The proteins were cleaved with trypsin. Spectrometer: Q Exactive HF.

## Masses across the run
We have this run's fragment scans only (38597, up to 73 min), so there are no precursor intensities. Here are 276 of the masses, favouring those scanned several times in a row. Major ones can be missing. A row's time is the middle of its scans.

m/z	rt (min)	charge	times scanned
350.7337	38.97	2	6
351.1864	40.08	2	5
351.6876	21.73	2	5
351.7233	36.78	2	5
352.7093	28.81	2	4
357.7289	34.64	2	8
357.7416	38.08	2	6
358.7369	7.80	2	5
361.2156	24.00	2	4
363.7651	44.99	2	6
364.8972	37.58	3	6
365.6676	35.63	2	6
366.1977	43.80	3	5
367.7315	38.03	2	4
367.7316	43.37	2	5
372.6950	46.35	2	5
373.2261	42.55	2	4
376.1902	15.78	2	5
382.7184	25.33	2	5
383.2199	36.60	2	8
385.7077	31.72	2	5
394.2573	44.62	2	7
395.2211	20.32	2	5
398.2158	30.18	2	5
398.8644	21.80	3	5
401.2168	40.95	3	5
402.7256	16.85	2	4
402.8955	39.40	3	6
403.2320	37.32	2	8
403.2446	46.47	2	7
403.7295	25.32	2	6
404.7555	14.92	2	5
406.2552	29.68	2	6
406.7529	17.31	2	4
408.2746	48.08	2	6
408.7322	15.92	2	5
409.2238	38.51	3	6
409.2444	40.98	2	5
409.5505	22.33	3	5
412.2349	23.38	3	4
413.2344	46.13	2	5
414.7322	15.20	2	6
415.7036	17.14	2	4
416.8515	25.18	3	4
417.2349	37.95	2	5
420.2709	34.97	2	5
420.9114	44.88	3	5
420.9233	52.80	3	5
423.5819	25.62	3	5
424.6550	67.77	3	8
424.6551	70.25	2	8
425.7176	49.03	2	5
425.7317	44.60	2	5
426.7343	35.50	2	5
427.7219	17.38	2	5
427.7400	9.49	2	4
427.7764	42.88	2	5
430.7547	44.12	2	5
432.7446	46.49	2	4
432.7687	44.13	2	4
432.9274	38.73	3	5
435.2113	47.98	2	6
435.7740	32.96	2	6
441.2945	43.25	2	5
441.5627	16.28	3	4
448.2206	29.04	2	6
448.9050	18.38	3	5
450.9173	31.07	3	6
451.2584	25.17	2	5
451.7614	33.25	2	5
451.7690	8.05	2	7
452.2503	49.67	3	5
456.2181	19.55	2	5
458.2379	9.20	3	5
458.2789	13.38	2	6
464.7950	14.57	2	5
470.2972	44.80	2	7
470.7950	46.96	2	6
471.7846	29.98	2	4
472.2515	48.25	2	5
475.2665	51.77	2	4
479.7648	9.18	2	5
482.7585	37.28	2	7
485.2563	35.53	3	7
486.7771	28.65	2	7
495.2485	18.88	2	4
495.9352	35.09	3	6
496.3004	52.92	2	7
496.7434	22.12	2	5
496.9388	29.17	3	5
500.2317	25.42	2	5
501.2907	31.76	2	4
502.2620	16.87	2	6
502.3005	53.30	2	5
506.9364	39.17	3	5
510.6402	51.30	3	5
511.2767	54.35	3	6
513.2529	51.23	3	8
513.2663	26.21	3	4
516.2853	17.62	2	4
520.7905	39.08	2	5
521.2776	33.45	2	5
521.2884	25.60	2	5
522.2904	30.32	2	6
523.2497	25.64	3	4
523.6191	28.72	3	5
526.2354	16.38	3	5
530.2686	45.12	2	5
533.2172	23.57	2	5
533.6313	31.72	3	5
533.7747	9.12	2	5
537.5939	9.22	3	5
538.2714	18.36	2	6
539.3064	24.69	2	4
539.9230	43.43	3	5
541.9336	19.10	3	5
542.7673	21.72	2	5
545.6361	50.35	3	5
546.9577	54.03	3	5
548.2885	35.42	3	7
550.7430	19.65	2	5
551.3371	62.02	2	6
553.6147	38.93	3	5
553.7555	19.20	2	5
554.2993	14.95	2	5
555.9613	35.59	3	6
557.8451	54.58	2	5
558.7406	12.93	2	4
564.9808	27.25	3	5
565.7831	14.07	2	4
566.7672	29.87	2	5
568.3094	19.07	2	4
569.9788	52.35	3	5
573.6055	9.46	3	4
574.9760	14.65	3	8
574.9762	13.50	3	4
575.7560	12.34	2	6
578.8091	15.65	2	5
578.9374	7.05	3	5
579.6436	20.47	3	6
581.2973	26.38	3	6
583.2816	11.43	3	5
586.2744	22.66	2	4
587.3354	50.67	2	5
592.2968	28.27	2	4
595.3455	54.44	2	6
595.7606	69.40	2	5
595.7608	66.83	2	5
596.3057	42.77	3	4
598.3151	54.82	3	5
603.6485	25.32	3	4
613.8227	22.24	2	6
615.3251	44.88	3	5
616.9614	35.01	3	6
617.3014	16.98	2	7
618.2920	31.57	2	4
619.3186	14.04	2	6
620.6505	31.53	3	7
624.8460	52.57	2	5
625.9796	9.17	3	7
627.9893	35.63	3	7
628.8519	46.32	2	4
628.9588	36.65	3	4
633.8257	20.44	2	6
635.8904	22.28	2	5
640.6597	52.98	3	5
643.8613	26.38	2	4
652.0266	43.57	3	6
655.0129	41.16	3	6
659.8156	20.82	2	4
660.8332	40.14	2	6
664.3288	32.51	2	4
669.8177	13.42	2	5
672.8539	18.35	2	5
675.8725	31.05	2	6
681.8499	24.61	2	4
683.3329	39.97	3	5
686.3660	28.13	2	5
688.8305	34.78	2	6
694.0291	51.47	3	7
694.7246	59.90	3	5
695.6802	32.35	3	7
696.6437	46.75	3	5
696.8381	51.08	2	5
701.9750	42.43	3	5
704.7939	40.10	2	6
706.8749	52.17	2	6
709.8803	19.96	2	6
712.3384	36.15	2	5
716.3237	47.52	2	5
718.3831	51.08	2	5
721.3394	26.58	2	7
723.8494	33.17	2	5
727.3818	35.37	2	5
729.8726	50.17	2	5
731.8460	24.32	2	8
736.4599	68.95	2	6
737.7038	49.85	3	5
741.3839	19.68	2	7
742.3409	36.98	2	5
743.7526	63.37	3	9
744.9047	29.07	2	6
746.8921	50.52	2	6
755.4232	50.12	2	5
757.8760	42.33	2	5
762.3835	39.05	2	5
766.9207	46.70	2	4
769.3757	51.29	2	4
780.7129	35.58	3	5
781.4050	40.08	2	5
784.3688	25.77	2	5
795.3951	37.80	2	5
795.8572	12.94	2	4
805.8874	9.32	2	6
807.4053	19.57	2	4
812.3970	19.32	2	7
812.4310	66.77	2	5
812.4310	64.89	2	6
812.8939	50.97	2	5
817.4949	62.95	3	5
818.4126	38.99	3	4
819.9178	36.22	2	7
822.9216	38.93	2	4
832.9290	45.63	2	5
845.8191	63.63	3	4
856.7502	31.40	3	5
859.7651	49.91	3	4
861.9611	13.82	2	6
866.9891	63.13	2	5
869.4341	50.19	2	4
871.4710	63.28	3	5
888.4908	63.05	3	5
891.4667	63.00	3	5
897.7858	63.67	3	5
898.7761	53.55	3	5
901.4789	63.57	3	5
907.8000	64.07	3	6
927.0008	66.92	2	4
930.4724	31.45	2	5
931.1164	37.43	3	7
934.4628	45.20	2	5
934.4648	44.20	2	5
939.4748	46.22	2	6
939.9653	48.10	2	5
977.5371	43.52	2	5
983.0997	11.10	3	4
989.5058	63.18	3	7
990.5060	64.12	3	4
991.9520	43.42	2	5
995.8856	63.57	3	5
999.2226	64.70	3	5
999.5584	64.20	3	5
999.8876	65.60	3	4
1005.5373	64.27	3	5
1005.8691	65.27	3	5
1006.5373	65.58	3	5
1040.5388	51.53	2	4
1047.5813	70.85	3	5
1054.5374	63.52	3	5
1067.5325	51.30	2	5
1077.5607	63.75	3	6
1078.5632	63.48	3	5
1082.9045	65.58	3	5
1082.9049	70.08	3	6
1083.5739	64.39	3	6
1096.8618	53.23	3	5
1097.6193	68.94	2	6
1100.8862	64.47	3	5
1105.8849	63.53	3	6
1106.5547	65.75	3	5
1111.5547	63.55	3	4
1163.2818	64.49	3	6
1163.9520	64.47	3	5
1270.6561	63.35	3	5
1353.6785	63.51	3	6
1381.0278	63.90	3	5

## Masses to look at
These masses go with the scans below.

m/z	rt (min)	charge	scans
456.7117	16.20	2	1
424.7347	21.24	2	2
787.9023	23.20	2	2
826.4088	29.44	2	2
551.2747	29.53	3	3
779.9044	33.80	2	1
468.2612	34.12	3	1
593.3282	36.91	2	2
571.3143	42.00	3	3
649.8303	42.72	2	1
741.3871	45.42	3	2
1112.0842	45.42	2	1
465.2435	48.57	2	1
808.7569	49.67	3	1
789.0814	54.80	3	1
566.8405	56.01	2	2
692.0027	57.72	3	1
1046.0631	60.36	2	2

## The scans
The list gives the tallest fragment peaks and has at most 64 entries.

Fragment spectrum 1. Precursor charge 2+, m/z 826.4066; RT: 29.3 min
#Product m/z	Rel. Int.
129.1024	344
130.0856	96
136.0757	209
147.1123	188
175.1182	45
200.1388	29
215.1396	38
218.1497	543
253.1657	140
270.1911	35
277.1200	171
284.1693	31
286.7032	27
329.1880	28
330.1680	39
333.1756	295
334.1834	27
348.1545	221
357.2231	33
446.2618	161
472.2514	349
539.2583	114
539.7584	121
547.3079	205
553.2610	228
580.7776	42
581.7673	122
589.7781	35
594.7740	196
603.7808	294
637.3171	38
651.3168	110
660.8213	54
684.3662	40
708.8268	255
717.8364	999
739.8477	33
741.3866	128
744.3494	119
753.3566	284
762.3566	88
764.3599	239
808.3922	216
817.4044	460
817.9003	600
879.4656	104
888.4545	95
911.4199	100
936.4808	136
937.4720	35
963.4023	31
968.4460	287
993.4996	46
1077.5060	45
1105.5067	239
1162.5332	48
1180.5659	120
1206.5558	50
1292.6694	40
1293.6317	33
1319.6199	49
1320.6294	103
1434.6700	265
Ion assignments: 147.11 = y1 | 218.15 = y2 | 333.18 = y3 | 446.26 = y4 | 547.31 = y5 | 684.37 = y6 | 741.39 = y7 | 888.45 = y8 | 270.19 = b2 | 357.22 = b3 | 764.36 = b6 | 911.42 = b7 | 968.45 = b8 | 1105.51 = b9 | 553.26 = b9²⁺ | 1206.56 = b10 | 603.78 = b10²⁺ | 1319.62 = b11 | 1434.67 = b12 | 717.84 = b12²⁺ | 753.36 = b13²⁺ | 129.10 = y1-H2O | 130.09 = y1-NH3 | 200.14 = y2-H2O | 253.17 = b2-NH3 | 594.77 = b10-H2O²⁺ | 651.32 = b11-H2O²⁺ | 708.83 = b12-H2O²⁺ | 744.35 = b13-H2O²⁺ | 1077.51 = a9 | 817.40 = prec-H2O²⁺ | 817.90 = prec-NH3²⁺ | 215.14 = int(TL) | 330.17 = int(TLD) | 136.08 = imm. Y
Assignment: LRSEYDFGHTLDAK [almost certain, 99%]

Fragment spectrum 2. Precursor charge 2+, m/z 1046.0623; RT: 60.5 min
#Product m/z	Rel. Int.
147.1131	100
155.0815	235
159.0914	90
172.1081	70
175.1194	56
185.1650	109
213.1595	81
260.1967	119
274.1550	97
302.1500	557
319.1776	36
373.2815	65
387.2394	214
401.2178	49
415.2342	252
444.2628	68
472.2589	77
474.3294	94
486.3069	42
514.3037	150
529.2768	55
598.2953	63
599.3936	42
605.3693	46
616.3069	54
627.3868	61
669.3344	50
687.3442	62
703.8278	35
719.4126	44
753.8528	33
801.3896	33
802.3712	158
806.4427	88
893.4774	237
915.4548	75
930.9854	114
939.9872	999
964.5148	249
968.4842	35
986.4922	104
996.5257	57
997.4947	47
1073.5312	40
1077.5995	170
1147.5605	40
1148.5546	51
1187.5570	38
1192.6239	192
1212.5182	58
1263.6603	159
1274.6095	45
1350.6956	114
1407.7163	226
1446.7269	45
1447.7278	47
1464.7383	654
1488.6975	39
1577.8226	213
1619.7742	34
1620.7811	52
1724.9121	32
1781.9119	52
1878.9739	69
Ion assignments: 147.11 = y1 | 260.20 = y2 | 373.28 = y3 | 474.33 = y4 | 605.37 = y5 | 719.41 = y6 | 806.44 = y7 | 893.48 = y8 | 964.51 = y9 | 1077.60 = y10 | 1192.62 = y11 | 1263.66 = y12 | 1350.70 = y13 | 1407.72 = y14 | 1464.74 = y15 | 1577.82 = y16 | 1781.91 = y18 | 1878.97 = y19 | 939.99 = y19²⁺ | 996.53 = y20²⁺ | 213.16 = b2 | 514.30 = b5 | 627.39 = b6 | 1446.73 = y15-H2O | 930.99 = y19-H2O²⁺ | 185.17 = a2 | 486.31 = a5 | 599.39 = a6 | 155.08 = int(PG) | 302.15 = int(PGF) | 415.23 = int(LPGF) | 472.26 = int(PGFLG) | 529.28 = int(PGFLGG) | 1447.73 = y15-H2O isotope
Assignment: VLPGFLGGSADLASSNMTLLK [almost certain, 99%]

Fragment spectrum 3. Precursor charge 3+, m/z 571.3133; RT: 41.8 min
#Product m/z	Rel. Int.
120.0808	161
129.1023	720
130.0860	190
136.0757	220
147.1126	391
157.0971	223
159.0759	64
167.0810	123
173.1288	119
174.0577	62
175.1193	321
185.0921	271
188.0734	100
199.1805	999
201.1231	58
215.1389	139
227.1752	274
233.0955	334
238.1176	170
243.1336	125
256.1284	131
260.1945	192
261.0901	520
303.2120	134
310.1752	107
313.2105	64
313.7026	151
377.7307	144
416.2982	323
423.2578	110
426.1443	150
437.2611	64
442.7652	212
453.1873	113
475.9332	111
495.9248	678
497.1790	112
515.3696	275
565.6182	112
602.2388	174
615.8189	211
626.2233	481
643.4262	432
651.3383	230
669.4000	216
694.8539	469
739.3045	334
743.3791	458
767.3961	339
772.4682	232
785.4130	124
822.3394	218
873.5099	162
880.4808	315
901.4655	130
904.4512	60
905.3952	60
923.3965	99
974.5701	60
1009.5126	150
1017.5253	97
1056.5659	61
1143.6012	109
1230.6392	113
Ion assignments: 147.11 = y1 | 260.19 = y2 | 423.26 = y3 | 669.40 = y5 | 442.77 = y7²⁺ | 1056.57 = y9 | 1143.60 = y10 | 1230.64 = y11 | 615.82 = y11²⁺ | 651.34 = y12²⁺ | 694.85 = y13²⁺ | 743.38 = y14²⁺ | 495.92 = y14³⁺ | 227.18 = b2 | 129.10 = y1-H2O | 130.09 = y1-NH3 | 199.18 = a2 | 238.12 = int(PSA-H2O) | 256.13 = int(PSA) | 120.08 = imm. F | 136.08 = imm. Y
Assignment: LIPSASSGDSKVFYLK [almost certain, 99%]

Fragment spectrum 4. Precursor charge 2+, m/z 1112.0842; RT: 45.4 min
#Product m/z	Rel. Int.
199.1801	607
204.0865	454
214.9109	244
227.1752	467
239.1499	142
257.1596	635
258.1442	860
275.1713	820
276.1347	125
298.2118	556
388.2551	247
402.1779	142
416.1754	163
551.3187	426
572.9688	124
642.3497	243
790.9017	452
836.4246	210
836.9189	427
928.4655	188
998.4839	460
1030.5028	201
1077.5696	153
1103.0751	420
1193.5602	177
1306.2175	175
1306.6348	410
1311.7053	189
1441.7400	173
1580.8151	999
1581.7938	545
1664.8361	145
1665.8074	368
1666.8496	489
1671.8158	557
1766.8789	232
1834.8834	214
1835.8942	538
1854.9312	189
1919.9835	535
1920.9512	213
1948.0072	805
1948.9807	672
Ion assignments: 275.17 = y2 | 388.26 = y3 | 551.32 = y4 | 928.47 = y7 | 1311.71 = y10 | 1580.82 = y13 | 790.90 = y13²⁺ | 1766.88 = y15 | 998.48 = y18²⁺ | 227.18 = b2 | 298.21 = b3 | 642.35 = b7 | 1441.74 = b14 | 1671.82 = b16 | 836.42 = b16²⁺ | 1834.88 = b17 | 1948.01 = b18 | 257.16 = y2-H2O | 258.14 = y2-NH3 | 1835.89 = y16-H2O | 199.18 = a2 | 1919.98 = a18 | 1103.08 = prec-NH3²⁺ | 276.13 = int(QF) | 836.92 = b16²⁺ isotope
Assignment: LIAASGEPGDRVQFTEYIQK picked at isotope +1 [almost certain, 99%]

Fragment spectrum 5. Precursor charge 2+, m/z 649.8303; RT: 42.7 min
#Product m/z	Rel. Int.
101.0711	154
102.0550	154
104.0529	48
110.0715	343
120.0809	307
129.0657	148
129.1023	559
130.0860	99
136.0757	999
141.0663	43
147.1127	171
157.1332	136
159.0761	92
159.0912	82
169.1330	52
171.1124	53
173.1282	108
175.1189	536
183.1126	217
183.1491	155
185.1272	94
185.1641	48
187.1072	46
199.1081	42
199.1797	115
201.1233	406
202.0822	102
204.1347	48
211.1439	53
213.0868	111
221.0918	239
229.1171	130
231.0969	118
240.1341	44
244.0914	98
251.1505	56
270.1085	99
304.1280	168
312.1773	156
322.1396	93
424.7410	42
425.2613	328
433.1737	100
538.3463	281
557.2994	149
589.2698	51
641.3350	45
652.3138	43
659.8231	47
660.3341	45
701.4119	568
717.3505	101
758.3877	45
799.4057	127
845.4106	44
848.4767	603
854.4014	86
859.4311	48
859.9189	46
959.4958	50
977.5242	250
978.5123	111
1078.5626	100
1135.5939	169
Ion assignments: 175.12 = y1 | 312.18 = y2 | 425.26 = y3 | 538.35 = y4 | 701.41 = y5 | 848.48 = y6 | 424.74 = y6²⁺ | 977.52 = y7 | 1078.56 = y8 | 1135.59 = y9 | 221.09 = b2 | 322.14 = b3 | 304.13 = b3-H2O | 433.17 = b4-H2O | 141.07 = int(GT-H2O) | 159.08 = int(GT) | 213.09 = int(TE-H2O) | 231.10 = int(TE) | 251.15 = int(LH) | 102.06 = imm. E | 110.07 = imm. H | 120.08 = imm. F | 136.08 = imm. Y
Assignment: YGTEFYILHR [almost certain, 99%]

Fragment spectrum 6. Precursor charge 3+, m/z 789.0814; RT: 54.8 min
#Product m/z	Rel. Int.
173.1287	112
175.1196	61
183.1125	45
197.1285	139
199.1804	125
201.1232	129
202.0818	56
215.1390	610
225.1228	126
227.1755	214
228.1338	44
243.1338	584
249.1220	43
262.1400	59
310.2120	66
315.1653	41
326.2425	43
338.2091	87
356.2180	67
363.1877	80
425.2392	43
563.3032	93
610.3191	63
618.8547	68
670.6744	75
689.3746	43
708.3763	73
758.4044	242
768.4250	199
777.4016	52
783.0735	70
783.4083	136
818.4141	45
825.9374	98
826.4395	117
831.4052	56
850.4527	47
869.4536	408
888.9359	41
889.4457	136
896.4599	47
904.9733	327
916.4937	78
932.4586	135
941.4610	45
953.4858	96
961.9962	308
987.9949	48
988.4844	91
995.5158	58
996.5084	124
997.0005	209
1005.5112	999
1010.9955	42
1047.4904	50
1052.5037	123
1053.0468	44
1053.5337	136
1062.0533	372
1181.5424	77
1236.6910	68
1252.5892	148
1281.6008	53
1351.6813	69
Ion assignments: 262.14 = y2 | 363.19 = y3 | 563.30 = y5 | 995.52 = y8 | 1236.69 = y10 | 618.85 = y10²⁺ | 768.43 = y13²⁺ | 825.94 = y14²⁺ | 869.45 = y15²⁺ | 904.97 = y16²⁺ | 962.00 = y17²⁺ | 1005.51 = y18²⁺ | 670.67 = y18³⁺ | 1062.05 = y19²⁺ | 243.13 = b2 | 356.22 = b3 | 896.46 = y16-NH3²⁺ | 953.49 = y17-NH3²⁺ | 997.00 = y18-NH3²⁺ | 1053.05 = y19-H2O²⁺ | 1053.53 = y19-NH3²⁺ | 225.12 = b2-H2O | 338.21 = b3-H2O | 425.24 = b4-H2O | 610.32 = b6-H2O | 996.51 = b10-H2O | 215.14 = a2 | 783.07 = prec-H2O³⁺ | 783.41 = prec-NH3³⁺ | 173.13 = int(IS-CO) | 183.11 = int(IS-H2O) | 199.18 = int(LI-CO) | 201.12 = int(IS) | 202.08 = int(SN) | 227.18 = int(LI) | 315.17 = int(ISN) | 826.44 = y14²⁺ isotope
Assignment: ELISNASDALDKIRFESLTDK [almost certain, 99%]

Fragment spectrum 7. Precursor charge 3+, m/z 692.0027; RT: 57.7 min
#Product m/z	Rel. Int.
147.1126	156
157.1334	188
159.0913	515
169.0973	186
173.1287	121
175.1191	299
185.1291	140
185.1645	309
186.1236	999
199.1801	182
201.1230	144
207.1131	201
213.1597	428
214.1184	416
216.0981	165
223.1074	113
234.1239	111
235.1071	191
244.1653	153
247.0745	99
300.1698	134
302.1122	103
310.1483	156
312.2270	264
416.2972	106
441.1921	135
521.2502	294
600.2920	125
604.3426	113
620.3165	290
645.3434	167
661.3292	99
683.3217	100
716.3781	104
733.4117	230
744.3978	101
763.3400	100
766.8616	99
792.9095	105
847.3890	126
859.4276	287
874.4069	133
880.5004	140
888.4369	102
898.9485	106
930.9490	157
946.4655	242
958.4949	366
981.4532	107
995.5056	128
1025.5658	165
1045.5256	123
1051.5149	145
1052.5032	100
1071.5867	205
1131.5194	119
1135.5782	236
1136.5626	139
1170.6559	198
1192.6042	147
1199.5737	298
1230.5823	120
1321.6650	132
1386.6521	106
Ion assignments: 175.12 = y1 | 416.30 = y3 | 733.41 = y6 | 880.50 = y7 | 995.51 = y8 | 1199.57 = y10 | 600.29 = y10²⁺ | 766.86 = y12²⁺ | 874.41 = y14²⁺ | 930.95 = y15²⁺ | 214.12 = b2 | 1135.58 = y10-CH4SO | 898.95 = y15-CH4SO²⁺ | 186.12 = a2 | 159.09 = imm. W
Assignment: NVLTNFWGM(ox)DFTTDKLR [highly likely, 90%]
Probably co-isolated: LVVIVDVIDQNR (2+, m/z 691.90): 213.16 = b2 | 312.23 = b3 | 744.40 = y6 | 859.43 = y7 | 958.49 = y8

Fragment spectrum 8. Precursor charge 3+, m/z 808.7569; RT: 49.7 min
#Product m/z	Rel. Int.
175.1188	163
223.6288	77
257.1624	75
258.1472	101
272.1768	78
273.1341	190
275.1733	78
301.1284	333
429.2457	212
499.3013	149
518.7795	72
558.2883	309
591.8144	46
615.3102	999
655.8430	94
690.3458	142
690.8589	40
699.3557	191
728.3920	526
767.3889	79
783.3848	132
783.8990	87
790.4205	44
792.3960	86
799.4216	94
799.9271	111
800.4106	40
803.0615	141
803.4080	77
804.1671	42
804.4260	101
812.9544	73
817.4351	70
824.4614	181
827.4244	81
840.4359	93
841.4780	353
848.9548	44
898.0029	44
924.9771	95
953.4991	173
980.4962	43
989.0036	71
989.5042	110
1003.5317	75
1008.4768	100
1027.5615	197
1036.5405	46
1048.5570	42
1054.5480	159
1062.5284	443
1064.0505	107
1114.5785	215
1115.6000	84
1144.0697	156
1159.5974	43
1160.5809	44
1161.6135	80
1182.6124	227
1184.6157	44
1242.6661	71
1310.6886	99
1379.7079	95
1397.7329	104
Ion assignments: 275.17 = y2 | 558.29 = y5 | 615.31 = y6 | 728.39 = y7 | 841.48 = y8 | 1027.56 = y9 | 1114.58 = y10 | 1242.67 = y11 | 499.30 = b5 | 824.46 = b8 | 953.50 = b9 | 1054.55 = b10 | 1182.61 = b11 | 591.81 = b11²⁺ | 1310.69 = b12 | 655.84 = b12²⁺ | 699.36 = b13²⁺ | 792.40 = b14²⁺ | 257.16 = y2-H2O | 258.15 = y2-NH3 | 1036.54 = b10-H2O | 518.78 = b10-H2O²⁺ | 1379.71 = b13-H2O | 690.35 = b13-H2O²⁺ | 783.38 = b14-H2O²⁺ | 840.44 = b15-NH3²⁺ | 924.98 = b17-H2O²⁺
Assignment: AALSRPLDETQQSWLLGPGEQK [almost certain, 99%]

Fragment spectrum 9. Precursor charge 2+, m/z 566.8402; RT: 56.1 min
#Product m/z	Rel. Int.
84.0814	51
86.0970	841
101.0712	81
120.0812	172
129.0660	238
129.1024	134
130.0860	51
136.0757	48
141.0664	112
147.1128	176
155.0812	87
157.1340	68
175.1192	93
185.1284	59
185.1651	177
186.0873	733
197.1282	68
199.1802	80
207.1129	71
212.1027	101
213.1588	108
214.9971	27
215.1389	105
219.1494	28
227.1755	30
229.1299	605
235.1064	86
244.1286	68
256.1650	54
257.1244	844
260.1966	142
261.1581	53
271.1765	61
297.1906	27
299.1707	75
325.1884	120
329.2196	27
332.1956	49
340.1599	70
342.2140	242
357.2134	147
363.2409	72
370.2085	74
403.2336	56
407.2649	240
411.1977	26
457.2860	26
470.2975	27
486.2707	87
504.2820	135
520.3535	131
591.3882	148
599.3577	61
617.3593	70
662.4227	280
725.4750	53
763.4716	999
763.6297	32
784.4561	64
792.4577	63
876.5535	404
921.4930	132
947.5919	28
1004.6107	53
Ion assignments: 147.11 = y1 | 407.26 = y3 | 763.47 = y6 | 876.55 = y7 | 1004.61 = y8 | 257.12 = b2 | 370.21 = b3 | 129.10 = y1-H2O | 130.09 = y1-NH3 | 101.07 = a1 | 229.13 = a2 | 342.21 = a3 | 199.18 = int(II-CO) | 227.18 = int(II) | 244.13 = int(DK) | 261.16 = int(IF) | 357.21 = int(IDK) | 470.30 = int(IIDK) | 504.28 = int(DKIF) | 84.08 = imm. K-NH3 | 86.10 = imm. L/I | 120.08 = imm. F
Assignment: QQIIDKIFK [about even, 45%]

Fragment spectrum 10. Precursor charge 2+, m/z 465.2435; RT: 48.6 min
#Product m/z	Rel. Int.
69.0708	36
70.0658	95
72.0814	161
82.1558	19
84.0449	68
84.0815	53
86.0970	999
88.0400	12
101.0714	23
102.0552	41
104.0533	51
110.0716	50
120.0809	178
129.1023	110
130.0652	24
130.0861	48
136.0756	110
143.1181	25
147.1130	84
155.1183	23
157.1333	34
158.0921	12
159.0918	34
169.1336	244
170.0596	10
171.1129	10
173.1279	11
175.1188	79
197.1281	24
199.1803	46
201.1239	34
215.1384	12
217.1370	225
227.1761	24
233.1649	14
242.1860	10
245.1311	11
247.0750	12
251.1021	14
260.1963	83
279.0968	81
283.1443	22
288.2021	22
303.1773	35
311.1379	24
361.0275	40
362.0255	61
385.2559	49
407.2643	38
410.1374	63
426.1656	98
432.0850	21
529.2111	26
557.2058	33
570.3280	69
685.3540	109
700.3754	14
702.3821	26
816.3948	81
Ion assignments: 147.11 = y1 | 260.20 = y2 | 407.26 = y3 | 570.33 = y4 | 685.35 = y5 | 816.39 = y6 | 245.13 = b2 | 129.10 = y1-H2O | 130.09 = y1-NH3 | 242.19 = y2-H2O | 217.14 = a2 | 247.08 = int(MD) | 251.10 = int(DY-CO) | 279.10 = int(DY) | 283.14 = int(YF-CO) | 311.14 = int(YF) | 410.14 = int(MDY) | 426.17 = int(DYF) | 557.21 = int(MDYF) | 84.08 = imm. K-NH3 | 86.10 = imm. L/I | 88.04 = imm. D | 104.05 = imm. M | 120.08 = imm. F | 136.08 = imm. Y
Assignment: LMDYFIK [almost certain, 99%]

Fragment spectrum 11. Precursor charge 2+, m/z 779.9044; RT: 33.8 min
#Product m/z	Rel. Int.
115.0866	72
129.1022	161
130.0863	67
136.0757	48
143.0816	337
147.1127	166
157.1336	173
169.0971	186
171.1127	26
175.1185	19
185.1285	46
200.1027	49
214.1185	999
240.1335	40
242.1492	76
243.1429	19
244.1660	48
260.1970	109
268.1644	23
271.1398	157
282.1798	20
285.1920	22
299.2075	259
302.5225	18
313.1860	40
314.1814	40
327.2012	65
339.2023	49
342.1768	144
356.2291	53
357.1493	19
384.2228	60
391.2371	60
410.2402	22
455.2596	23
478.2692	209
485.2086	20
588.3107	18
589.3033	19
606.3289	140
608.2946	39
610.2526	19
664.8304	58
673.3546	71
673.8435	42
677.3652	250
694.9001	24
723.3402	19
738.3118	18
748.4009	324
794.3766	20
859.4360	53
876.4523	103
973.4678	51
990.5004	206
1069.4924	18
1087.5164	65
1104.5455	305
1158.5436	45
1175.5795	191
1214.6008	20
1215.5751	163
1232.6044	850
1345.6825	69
Ion assignments: 147.11 = y1 | 260.20 = y2 | 391.24 = y3 | 478.27 = y4 | 606.33 = y5 | 677.37 = y6 | 748.40 = y7 | 876.45 = y8 | 990.50 = y9 | 1104.55 = y10 | 1175.58 = y11 | 1232.60 = y12 | 1345.68 = y13 | 673.35 = y13²⁺ | 143.08 = b2 | 214.12 = b3 | 327.20 = b4 | 384.22 = b5 | 455.26 = b6 | 129.10 = y1-H2O | 130.09 = y1-NH3 | 588.31 = y5-H2O | 589.30 = y5-NH3 | 859.44 = y8-NH3 | 973.47 = y9-NH3 | 1087.52 = y10-NH3 | 1214.60 = y12-H2O | 1215.58 = y12-NH3 | 608.29 = y12-NH3²⁺ | 664.83 = y13-NH3²⁺ | 794.38 = b9-NH3 | 115.09 = a2 | 299.21 = a4 | 356.23 = a5 | 157.13 = int(AI-CO) | 171.11 = int(IG) | 185.13 = int(AI) | 200.10 = int(QA) | 242.15 = int(AIG) | 271.14 = int(QAA) | 313.19 = int(AAIG) | 357.15 = int(NNQ)
Assignment: AAAIGANNQAAQSMLK [almost certain, 99%]

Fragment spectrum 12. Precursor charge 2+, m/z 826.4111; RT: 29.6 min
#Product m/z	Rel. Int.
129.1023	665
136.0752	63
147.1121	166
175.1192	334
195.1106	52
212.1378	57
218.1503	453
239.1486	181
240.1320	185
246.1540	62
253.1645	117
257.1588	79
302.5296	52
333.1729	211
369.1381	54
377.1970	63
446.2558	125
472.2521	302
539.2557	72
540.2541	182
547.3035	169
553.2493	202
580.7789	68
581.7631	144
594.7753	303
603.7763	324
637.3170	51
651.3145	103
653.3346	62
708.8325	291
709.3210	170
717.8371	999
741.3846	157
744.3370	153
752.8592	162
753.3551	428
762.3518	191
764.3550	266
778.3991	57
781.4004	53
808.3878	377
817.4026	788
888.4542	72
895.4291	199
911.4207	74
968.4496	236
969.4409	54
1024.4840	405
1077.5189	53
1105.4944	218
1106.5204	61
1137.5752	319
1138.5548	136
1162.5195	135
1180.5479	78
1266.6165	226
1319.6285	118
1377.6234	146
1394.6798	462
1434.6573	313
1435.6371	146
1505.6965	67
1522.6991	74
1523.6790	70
Same precursor as scan 1 and at about the same time. The peaks in common include that scan's b13²⁺, y1, y2, y3, y4, y5, y7 and y8.
Ion assignments: 147.11 = y1 | 218.15 = y2 | 333.17 = y3 | 446.26 = y4 | 547.30 = y5 | 741.38 = y7 | 888.45 = y8 | 764.36 = b6 | 911.42 = b7 | 968.45 = b8 | 1105.49 = b9 | 553.25 = b9²⁺ | 603.78 = b10²⁺ | 1319.63 = b11 | 1434.66 = b12 | 717.84 = b12²⁺ | 1505.70 = b13 | 753.36 = b13²⁺ | 129.10 = y1-H2O | 253.16 = b2-NH3 | 594.78 = b10-H2O²⁺ | 651.31 = b11-H2O²⁺ | 708.83 = b12-H2O²⁺ | 709.32 = b12-NH3²⁺ | 744.34 = b13-H2O²⁺ | 817.40 = prec-H2O²⁺ | 136.08 = imm. Y
Assignment: LRSEYDFGHTLDAK [almost certain, 99%]

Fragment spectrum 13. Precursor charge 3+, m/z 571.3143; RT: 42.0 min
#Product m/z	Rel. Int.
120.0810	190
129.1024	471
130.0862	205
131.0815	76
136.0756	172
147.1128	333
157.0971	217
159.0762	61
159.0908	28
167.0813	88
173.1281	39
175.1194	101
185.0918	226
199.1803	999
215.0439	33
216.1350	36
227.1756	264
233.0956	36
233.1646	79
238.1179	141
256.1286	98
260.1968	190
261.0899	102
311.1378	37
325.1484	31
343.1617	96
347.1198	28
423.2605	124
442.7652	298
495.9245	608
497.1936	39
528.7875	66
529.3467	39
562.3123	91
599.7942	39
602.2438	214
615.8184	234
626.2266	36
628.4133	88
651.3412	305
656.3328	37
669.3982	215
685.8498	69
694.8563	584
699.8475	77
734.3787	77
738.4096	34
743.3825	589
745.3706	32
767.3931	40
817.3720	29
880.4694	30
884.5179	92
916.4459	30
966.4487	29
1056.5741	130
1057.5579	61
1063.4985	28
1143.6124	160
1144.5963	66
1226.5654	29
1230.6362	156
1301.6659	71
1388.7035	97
Same precursor as scan 3 and at about the same time. Shared peaks include scan 3's y9, y10, y11, y11²⁺, y12²⁺, y13²⁺, y14²⁺ and y14³⁺.
Ion assignments: 147.11 = y1 | 260.20 = y2 | 423.26 = y3 | 669.40 = y5 | 884.52 = y7 | 442.77 = y7²⁺ | 1056.57 = y9 | 528.79 = y9²⁺ | 1143.61 = y10 | 1230.64 = y11 | 615.82 = y11²⁺ | 1301.67 = y12 | 651.34 = y12²⁺ | 1388.70 = y13 | 694.86 = y13²⁺ | 743.38 = y14²⁺ | 495.92 = y14³⁺ | 227.18 = b2 | 129.10 = y1-H2O | 130.09 = y1-NH3 | 685.85 = y13-H2O²⁺ | 734.38 = y14-H2O²⁺ | 199.18 = a2 | 131.08 = int(SA-CO) | 157.10 = int(PS-CO) | 159.08 = int(SA) | 167.08 = int(PS-H2O) | 185.09 = int(PS) | 216.14 = int(SK) | 238.12 = int(PSA-H2O) | 256.13 = int(PSA) | 311.14 = int(FY) | 343.16 = int(PSAS) | 347.12 = int(SSGD) | 120.08 = imm. F | 136.08 = imm. Y
Assignment: LIPSASSGDSKVFYLK [almost certain, 99%]

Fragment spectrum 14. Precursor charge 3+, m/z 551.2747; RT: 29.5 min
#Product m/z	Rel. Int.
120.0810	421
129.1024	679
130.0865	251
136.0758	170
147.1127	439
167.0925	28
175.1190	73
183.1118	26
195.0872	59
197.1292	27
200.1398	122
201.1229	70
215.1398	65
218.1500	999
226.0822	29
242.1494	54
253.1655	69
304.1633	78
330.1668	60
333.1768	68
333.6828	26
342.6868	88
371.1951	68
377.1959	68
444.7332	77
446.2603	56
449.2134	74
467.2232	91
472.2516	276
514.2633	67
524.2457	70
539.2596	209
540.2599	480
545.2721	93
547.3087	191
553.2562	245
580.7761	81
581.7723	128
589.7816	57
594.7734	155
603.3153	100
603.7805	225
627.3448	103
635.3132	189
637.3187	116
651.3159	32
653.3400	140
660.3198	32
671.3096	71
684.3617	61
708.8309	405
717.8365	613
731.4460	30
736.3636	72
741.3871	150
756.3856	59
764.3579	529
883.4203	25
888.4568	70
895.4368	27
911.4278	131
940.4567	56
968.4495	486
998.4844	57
Same neutral mass as scan 1, in a different charge state and at about the same time. Shared peaks include that scan's y1, y2, y3, y4, y5, y6, y7 and y8.
Ion assignments: 147.11 = y1 | 218.15 = y2 | 333.18 = y3 | 167.09 = y3²⁺ | 446.26 = y4 | 547.31 = y5 | 684.36 = y6 | 342.69 = y6²⁺ | 741.39 = y7 | 371.20 = y7²⁺ | 888.46 = y8 | 444.73 = y8²⁺ | 764.36 = b6 | 911.43 = b7 | 968.45 = b8 | 553.26 = b9²⁺ | 603.78 = b10²⁺ | 660.32 = b11²⁺ | 717.84 = b12²⁺ | 129.10 = y1-H2O | 130.09 = y1-NH3 | 200.14 = y2-H2O | 201.12 = y2-NH3 | 333.68 = y6-H2O²⁺ | 253.17 = b2-NH3 | 594.77 = b10-H2O²⁺ | 651.32 = b11-H2O²⁺ | 708.83 = b12-H2O²⁺ | 736.36 = a6 | 940.46 = a8 | 545.27 = prec-H2O³⁺ | 195.09 = int(GH) | 197.13 = int(TL-H2O) | 215.14 = int(TL) | 330.17 = int(TLD) | 467.22 = int(HTLD) | 120.08 = imm. F | 136.08 = imm. Y
Assignment: LRSEYDFGHTLDAK [almost certain, 99%]

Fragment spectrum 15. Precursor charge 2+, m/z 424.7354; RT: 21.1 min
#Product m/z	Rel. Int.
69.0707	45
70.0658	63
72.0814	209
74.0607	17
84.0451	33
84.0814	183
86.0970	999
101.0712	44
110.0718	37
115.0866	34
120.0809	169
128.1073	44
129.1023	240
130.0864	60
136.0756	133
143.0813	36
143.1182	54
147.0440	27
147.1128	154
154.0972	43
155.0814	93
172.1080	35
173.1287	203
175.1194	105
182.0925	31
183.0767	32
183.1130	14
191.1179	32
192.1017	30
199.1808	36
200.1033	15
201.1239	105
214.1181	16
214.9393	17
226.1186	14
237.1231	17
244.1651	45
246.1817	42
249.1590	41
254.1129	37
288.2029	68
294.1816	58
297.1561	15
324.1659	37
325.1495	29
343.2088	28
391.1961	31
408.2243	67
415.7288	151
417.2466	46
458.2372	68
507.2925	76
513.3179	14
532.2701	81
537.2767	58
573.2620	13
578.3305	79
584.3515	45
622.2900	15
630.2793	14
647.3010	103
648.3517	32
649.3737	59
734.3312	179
Ion assignments: 147.11 = y1 | 294.18 = y2 | 408.22 = y3 | 507.29 = y4 | 578.33 = y5 | 649.37 = y6 | 200.10 = b2 | 129.10 = y1-H2O | 130.09 = y1-NH3 | 391.20 = y3-NH3 | 182.09 = b2-H2O | 183.08 = b2-NH3 | 254.11 = b3-NH3 | 324.17 = b4-H2O | 325.15 = b4-NH3 | 537.28 = b6-H2O | 101.07 = a1 | 172.11 = a2 | 415.73 = prec-H2O²⁺ | 214.12 = int(AAA) | 72.08 = imm. V | 84.05 = imm. Q-NH3 | 84.08 = imm. K-NH3 | 120.08 = imm. F
Assignment: QAAAVNFK [almost certain, 99%]

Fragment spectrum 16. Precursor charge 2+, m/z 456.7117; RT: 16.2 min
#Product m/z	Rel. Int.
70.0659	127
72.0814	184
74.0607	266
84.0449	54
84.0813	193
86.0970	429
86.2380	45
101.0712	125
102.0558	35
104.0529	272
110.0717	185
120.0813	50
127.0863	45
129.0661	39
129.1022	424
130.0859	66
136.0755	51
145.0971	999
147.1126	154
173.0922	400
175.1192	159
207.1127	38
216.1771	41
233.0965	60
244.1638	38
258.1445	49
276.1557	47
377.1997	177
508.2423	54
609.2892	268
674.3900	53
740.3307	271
Ion assignments: 147.11 = y1 | 276.16 = y2 | 377.20 = y3 | 508.24 = y4 | 609.29 = y5 | 740.33 = y6 | 173.09 = b2 | 129.10 = y1-H2O | 130.09 = y1-NH3 | 258.14 = y2-H2O | 74.06 = a1 | 145.10 = a2 | 233.10 = int(MT) | 84.04 = imm. E-H2O | 84.08 = imm. K-NH3 | 102.06 = imm. E | 104.05 = imm. M
Assignment: TAMTMTEK [almost certain, 99%]

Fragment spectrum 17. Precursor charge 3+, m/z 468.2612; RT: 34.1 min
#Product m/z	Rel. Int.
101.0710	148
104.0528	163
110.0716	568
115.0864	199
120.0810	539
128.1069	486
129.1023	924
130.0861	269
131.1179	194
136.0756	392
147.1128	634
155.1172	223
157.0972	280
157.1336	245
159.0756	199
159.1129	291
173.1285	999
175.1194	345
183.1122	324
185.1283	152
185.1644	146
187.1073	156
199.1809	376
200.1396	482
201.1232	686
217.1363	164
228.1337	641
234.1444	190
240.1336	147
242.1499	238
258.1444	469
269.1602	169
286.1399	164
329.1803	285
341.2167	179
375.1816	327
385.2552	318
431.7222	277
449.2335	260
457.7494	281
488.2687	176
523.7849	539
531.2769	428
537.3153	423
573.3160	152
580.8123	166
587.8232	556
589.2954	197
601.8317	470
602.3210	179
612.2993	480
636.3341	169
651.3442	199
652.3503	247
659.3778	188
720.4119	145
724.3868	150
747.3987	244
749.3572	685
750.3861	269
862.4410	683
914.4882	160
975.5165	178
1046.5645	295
Ion assignments: 147.11 = y1 | 914.49 = y8 | 457.75 = y8²⁺ | 531.28 = y9²⁺ | 587.82 = y10²⁺ | 228.13 = b2 | 341.22 = b3 | 129.10 = y1-H2O | 130.09 = y1-NH3 | 258.14 = y2-H2O | 449.23 = y8-NH3²⁺ | 636.33 = y11-NH3²⁺ | 200.14 = a2 | 120.08 = imm. F
Assignment: LNIFGPNKLEEK picked at isotope +1 [about even, 60%]

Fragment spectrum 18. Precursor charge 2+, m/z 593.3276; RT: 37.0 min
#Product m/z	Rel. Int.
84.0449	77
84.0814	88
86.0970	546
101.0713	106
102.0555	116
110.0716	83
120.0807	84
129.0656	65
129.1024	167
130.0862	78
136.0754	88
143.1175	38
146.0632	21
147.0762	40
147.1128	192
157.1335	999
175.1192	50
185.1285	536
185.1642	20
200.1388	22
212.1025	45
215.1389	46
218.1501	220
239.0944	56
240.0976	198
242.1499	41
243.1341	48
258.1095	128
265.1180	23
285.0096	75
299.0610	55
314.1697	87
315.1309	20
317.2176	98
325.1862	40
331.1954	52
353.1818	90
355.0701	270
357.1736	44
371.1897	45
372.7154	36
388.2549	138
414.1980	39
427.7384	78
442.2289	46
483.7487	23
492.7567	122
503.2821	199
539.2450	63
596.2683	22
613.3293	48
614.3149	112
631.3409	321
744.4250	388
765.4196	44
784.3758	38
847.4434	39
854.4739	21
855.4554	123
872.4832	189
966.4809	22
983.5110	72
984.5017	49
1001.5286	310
Ion assignments: 147.11 = y1 | 218.15 = y2 | 317.22 = y3 | 388.25 = y4 | 503.28 = y5 | 631.34 = y6 | 744.43 = y7 | 372.72 = y7²⁺ | 872.48 = y8 | 1001.53 = y9 | 185.13 = b2 | 314.17 = b3 | 442.23 = b4 | 129.10 = y1-H2O | 130.09 = y1-NH3 | 200.14 = y2-H2O | 613.33 = y6-H2O | 614.31 = y6-NH3 | 854.47 = y8-H2O | 855.46 = y8-NH3 | 427.74 = y8-H2O²⁺ | 983.51 = y9-H2O | 984.50 = y9-NH3 | 492.76 = y9-NH3²⁺ | 157.13 = a2 | 215.14 = int(LE-CO) | 240.10 = int(EQ-H2O) | 242.15 = int(QL) | 243.13 = int(LE) | 258.11 = int(EQ) | 315.13 = int(QDA) | 353.18 = int(LEQ-H2O) | 357.17 = int(LQD) | 371.19 = int(LEQ) | 414.20 = int(QDAV) | 84.04 = imm. E-H2O | 84.08 = imm. K-NH3 | 86.10 = imm. L/I | 101.07 = imm. Q | 102.06 = imm. E
Assignment: ALEQLQDAVAK [almost certain, 99%]

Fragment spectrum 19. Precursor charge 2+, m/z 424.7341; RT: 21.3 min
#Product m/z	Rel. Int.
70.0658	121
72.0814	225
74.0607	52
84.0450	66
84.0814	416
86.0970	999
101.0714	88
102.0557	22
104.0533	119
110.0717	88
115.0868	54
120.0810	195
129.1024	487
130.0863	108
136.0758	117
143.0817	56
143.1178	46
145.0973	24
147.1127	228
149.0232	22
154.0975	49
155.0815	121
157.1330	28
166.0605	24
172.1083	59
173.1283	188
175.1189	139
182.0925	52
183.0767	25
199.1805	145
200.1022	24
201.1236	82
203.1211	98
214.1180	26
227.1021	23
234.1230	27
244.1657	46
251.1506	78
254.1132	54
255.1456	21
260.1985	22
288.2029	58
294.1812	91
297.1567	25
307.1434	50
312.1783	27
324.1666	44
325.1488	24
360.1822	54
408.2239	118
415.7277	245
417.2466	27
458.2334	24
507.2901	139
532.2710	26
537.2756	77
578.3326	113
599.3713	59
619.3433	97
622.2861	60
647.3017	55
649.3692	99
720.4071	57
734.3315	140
The same precursor as scan 15 and at about the same time. The peaks in common include that scan's b2, y1, y2, y3, y4, y5 and y6.
Ion assignments: 147.11 = y1 | 294.18 = y2 | 408.22 = y3 | 507.29 = y4 | 578.33 = y5 | 649.37 = y6 | 720.41 = y7 | 200.10 = b2 | 129.10 = y1-H2O | 130.09 = y1-NH3 | 182.09 = b2-H2O | 183.08 = b2-NH3 | 254.11 = b3-NH3 | 324.17 = b4-H2O | 325.15 = b4-NH3 | 537.28 = b6-H2O | 101.07 = a1 | 172.11 = a2 | 415.73 = prec-H2O²⁺ | 214.12 = int(AAA) | 72.08 = imm. V | 84.05 = imm. Q-NH3 | 84.08 = imm. K-NH3 | 120.08 = imm. F
Assignment: QAAAVNFK [almost certain, 99%]

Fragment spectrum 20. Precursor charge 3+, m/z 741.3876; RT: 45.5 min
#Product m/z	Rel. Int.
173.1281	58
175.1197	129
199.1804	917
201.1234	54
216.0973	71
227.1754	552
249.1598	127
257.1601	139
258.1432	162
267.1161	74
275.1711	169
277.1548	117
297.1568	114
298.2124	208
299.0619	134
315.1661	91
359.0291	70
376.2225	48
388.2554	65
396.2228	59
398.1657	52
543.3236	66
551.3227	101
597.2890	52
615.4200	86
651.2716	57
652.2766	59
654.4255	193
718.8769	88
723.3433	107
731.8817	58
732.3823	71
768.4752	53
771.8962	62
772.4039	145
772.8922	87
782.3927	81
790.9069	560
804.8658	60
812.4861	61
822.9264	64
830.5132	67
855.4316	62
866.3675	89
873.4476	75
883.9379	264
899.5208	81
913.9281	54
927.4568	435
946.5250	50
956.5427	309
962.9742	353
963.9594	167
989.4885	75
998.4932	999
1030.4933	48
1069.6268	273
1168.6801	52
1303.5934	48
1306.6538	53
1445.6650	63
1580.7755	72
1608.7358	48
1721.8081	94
Ion assignments: 275.17 = y2 | 388.26 = y3 | 551.32 = y4 | 790.91 = y13²⁺ | 855.43 = y14²⁺ | 883.94 = y15²⁺ | 927.46 = y16²⁺ | 962.97 = y17²⁺ | 998.49 = y18²⁺ | 227.18 = b2 | 298.21 = b3 | 771.90 = b15²⁺ | 257.16 = y2-H2O | 258.14 = y2-NH3 | 782.39 = y13-NH3²⁺ | 989.49 = y18-H2O²⁺ | 199.18 = a2 | 216.10 = int(ASG) | 249.16 = int(YI-CO) | 277.15 = int(YI)
Assignment: LIAASGEPGDRVQFTEYIQK [almost certain, 99%]

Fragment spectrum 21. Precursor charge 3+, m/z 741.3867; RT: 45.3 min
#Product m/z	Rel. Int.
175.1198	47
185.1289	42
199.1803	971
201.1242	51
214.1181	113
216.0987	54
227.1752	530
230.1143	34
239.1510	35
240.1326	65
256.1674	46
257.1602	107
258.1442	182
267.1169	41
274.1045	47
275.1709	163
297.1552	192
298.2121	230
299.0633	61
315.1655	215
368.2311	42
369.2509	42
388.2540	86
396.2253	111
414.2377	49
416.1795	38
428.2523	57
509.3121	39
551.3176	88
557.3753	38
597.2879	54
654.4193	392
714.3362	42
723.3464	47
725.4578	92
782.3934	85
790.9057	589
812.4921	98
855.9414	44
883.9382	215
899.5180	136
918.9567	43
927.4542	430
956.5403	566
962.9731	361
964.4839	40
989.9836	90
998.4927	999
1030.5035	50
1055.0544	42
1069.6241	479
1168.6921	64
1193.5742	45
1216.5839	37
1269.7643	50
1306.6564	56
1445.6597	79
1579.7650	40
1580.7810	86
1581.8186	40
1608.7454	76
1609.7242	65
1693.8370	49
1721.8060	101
Same precursor as scan 20 and at about the same time. The peaks in common include scan 20's y2, y3, y4, y13²⁺, y15²⁺, y16²⁺, y17²⁺ and y18²⁺.
Ion assignments: 275.17 = y2 | 388.25 = y3 | 551.32 = y4 | 790.91 = y13²⁺ | 883.94 = y15²⁺ | 927.45 = y16²⁺ | 962.97 = y17²⁺ | 998.49 = y18²⁺ | 227.18 = b2 | 298.21 = b3 | 369.25 = b4 | 257.16 = y2-H2O | 258.14 = y2-NH3 | 782.39 = y13-NH3²⁺ | 989.98 = y18-NH3²⁺ | 199.18 = a2 | 185.13 = int(IA) | 216.10 = int(ASG) | 230.11 = int(AAS) | 256.17 = int(IAA) | 274.10 = int(SGE)
Assignment: LIAASGEPGDRVQFTEYIQK [highly likely, 90%]

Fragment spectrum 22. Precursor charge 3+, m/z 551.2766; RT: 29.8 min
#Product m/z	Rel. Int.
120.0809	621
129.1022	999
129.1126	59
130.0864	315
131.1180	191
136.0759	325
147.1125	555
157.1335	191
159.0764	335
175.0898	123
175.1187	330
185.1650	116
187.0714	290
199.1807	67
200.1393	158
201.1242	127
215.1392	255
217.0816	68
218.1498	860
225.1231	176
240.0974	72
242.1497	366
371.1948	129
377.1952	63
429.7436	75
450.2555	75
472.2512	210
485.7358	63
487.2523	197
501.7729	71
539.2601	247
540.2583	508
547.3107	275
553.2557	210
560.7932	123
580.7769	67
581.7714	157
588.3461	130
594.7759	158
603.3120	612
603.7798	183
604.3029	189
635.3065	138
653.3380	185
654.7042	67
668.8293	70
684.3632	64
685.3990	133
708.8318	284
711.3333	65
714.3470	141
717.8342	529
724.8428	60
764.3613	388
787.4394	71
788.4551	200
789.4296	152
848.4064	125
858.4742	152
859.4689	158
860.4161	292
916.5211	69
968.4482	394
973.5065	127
Same neutral mass as scan 12, in a different charge state and at about the same time. Recurring here: that scan's b6, b8, b9²⁺, b10²⁺, b12²⁺, y1, y2 and y5.
Ion assignments: 147.11 = y1 | 218.15 = y2 | 547.31 = y5 | 684.36 = y6 | 371.19 = y7²⁺ | 764.36 = b6 | 968.45 = b8 | 553.26 = b9²⁺ | 603.78 = b10²⁺ | 717.83 = b12²⁺ | 129.10 = y1-H2O | 130.09 = y1-NH3 | 200.14 = y2-H2O | 201.12 = y2-NH3 | 594.78 = b10-H2O²⁺ | 708.83 = b12-H2O²⁺ | 120.08 = imm. F | 129.11 = imm. R | 136.08 = imm. Y
Assignment: LRSEYDFGHTLDAK [almost certain, 99%]

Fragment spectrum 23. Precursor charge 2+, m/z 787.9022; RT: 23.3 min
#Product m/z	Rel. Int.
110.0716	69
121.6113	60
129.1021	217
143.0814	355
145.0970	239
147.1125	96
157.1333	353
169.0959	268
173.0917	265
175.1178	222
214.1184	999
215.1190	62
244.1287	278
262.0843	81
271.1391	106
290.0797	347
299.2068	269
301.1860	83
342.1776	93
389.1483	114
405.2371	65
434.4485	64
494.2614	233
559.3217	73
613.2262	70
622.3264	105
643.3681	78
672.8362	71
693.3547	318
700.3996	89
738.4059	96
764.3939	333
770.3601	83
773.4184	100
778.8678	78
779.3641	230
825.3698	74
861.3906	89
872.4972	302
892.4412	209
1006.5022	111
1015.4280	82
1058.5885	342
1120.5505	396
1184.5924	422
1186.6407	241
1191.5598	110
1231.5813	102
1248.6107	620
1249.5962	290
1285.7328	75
Compared with scan 11, this peptide measures about 16.00 Da heavier. Shared peaks include scan 11's b2, b3 and y1. Moved by the same mass: that scan's y4 to 494.26, y5 to 622.33, y6 to 693.35, y7 to 764.39, y8 to 892.44.
Ion assignments: 147.11 = y1 | 494.26 = y4 | 622.33 = y5 | 693.35 = y6 | 764.39 = y7 | 892.44 = y8 | 1006.50 = y9 | 1120.55 = y10 | 1191.56 = y11 | 1248.61 = y12 | 143.08 = b2 | 214.12 = b3 | 129.10 = y1-H2O | 700.40 = y7-CH4SO | 1184.59 = y12-CH4SO | 1231.58 = y12-NH3 | 672.84 = y13-NH3²⁺ | 271.14 = int(QAA)
Assignment: AAAIGANNQAAQSM(ox)LK [almost certain, 99%]

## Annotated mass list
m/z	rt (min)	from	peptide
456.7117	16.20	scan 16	TAMTMTEK
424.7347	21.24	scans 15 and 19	QAAAVNFK
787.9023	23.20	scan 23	AAAIGANNQAAQSM(ox)LK
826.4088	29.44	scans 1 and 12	LRSEYDFGHTLDAK
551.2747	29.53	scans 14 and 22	LRSEYDFGHTLDAK
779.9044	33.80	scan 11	AAAIGANNQAAQSMLK
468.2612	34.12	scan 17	LNIFGPNKLEEK picked at isotope +1 (uncertain)
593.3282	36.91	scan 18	ALEQLQDAVAK
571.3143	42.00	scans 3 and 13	LIPSASSGDSKVFYLK
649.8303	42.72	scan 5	YGTEFYILHR
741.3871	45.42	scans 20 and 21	LIAASGEPGDRVQFTEYIQK
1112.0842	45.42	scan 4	LIAASGEPGDRVQFTEYIQK picked at isotope +1
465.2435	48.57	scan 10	LMDYFIK
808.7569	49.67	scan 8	AALSRPLDETQQSWLLGPGEQK
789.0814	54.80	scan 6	ELISNASDALDKIRFESLTDK
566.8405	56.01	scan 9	QQIIDKIFK (only a guess)
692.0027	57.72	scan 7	NVLTNFWGM(ox)DFTTDKLR
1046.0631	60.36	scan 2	VLPGFLGGSADLASSNMTLLK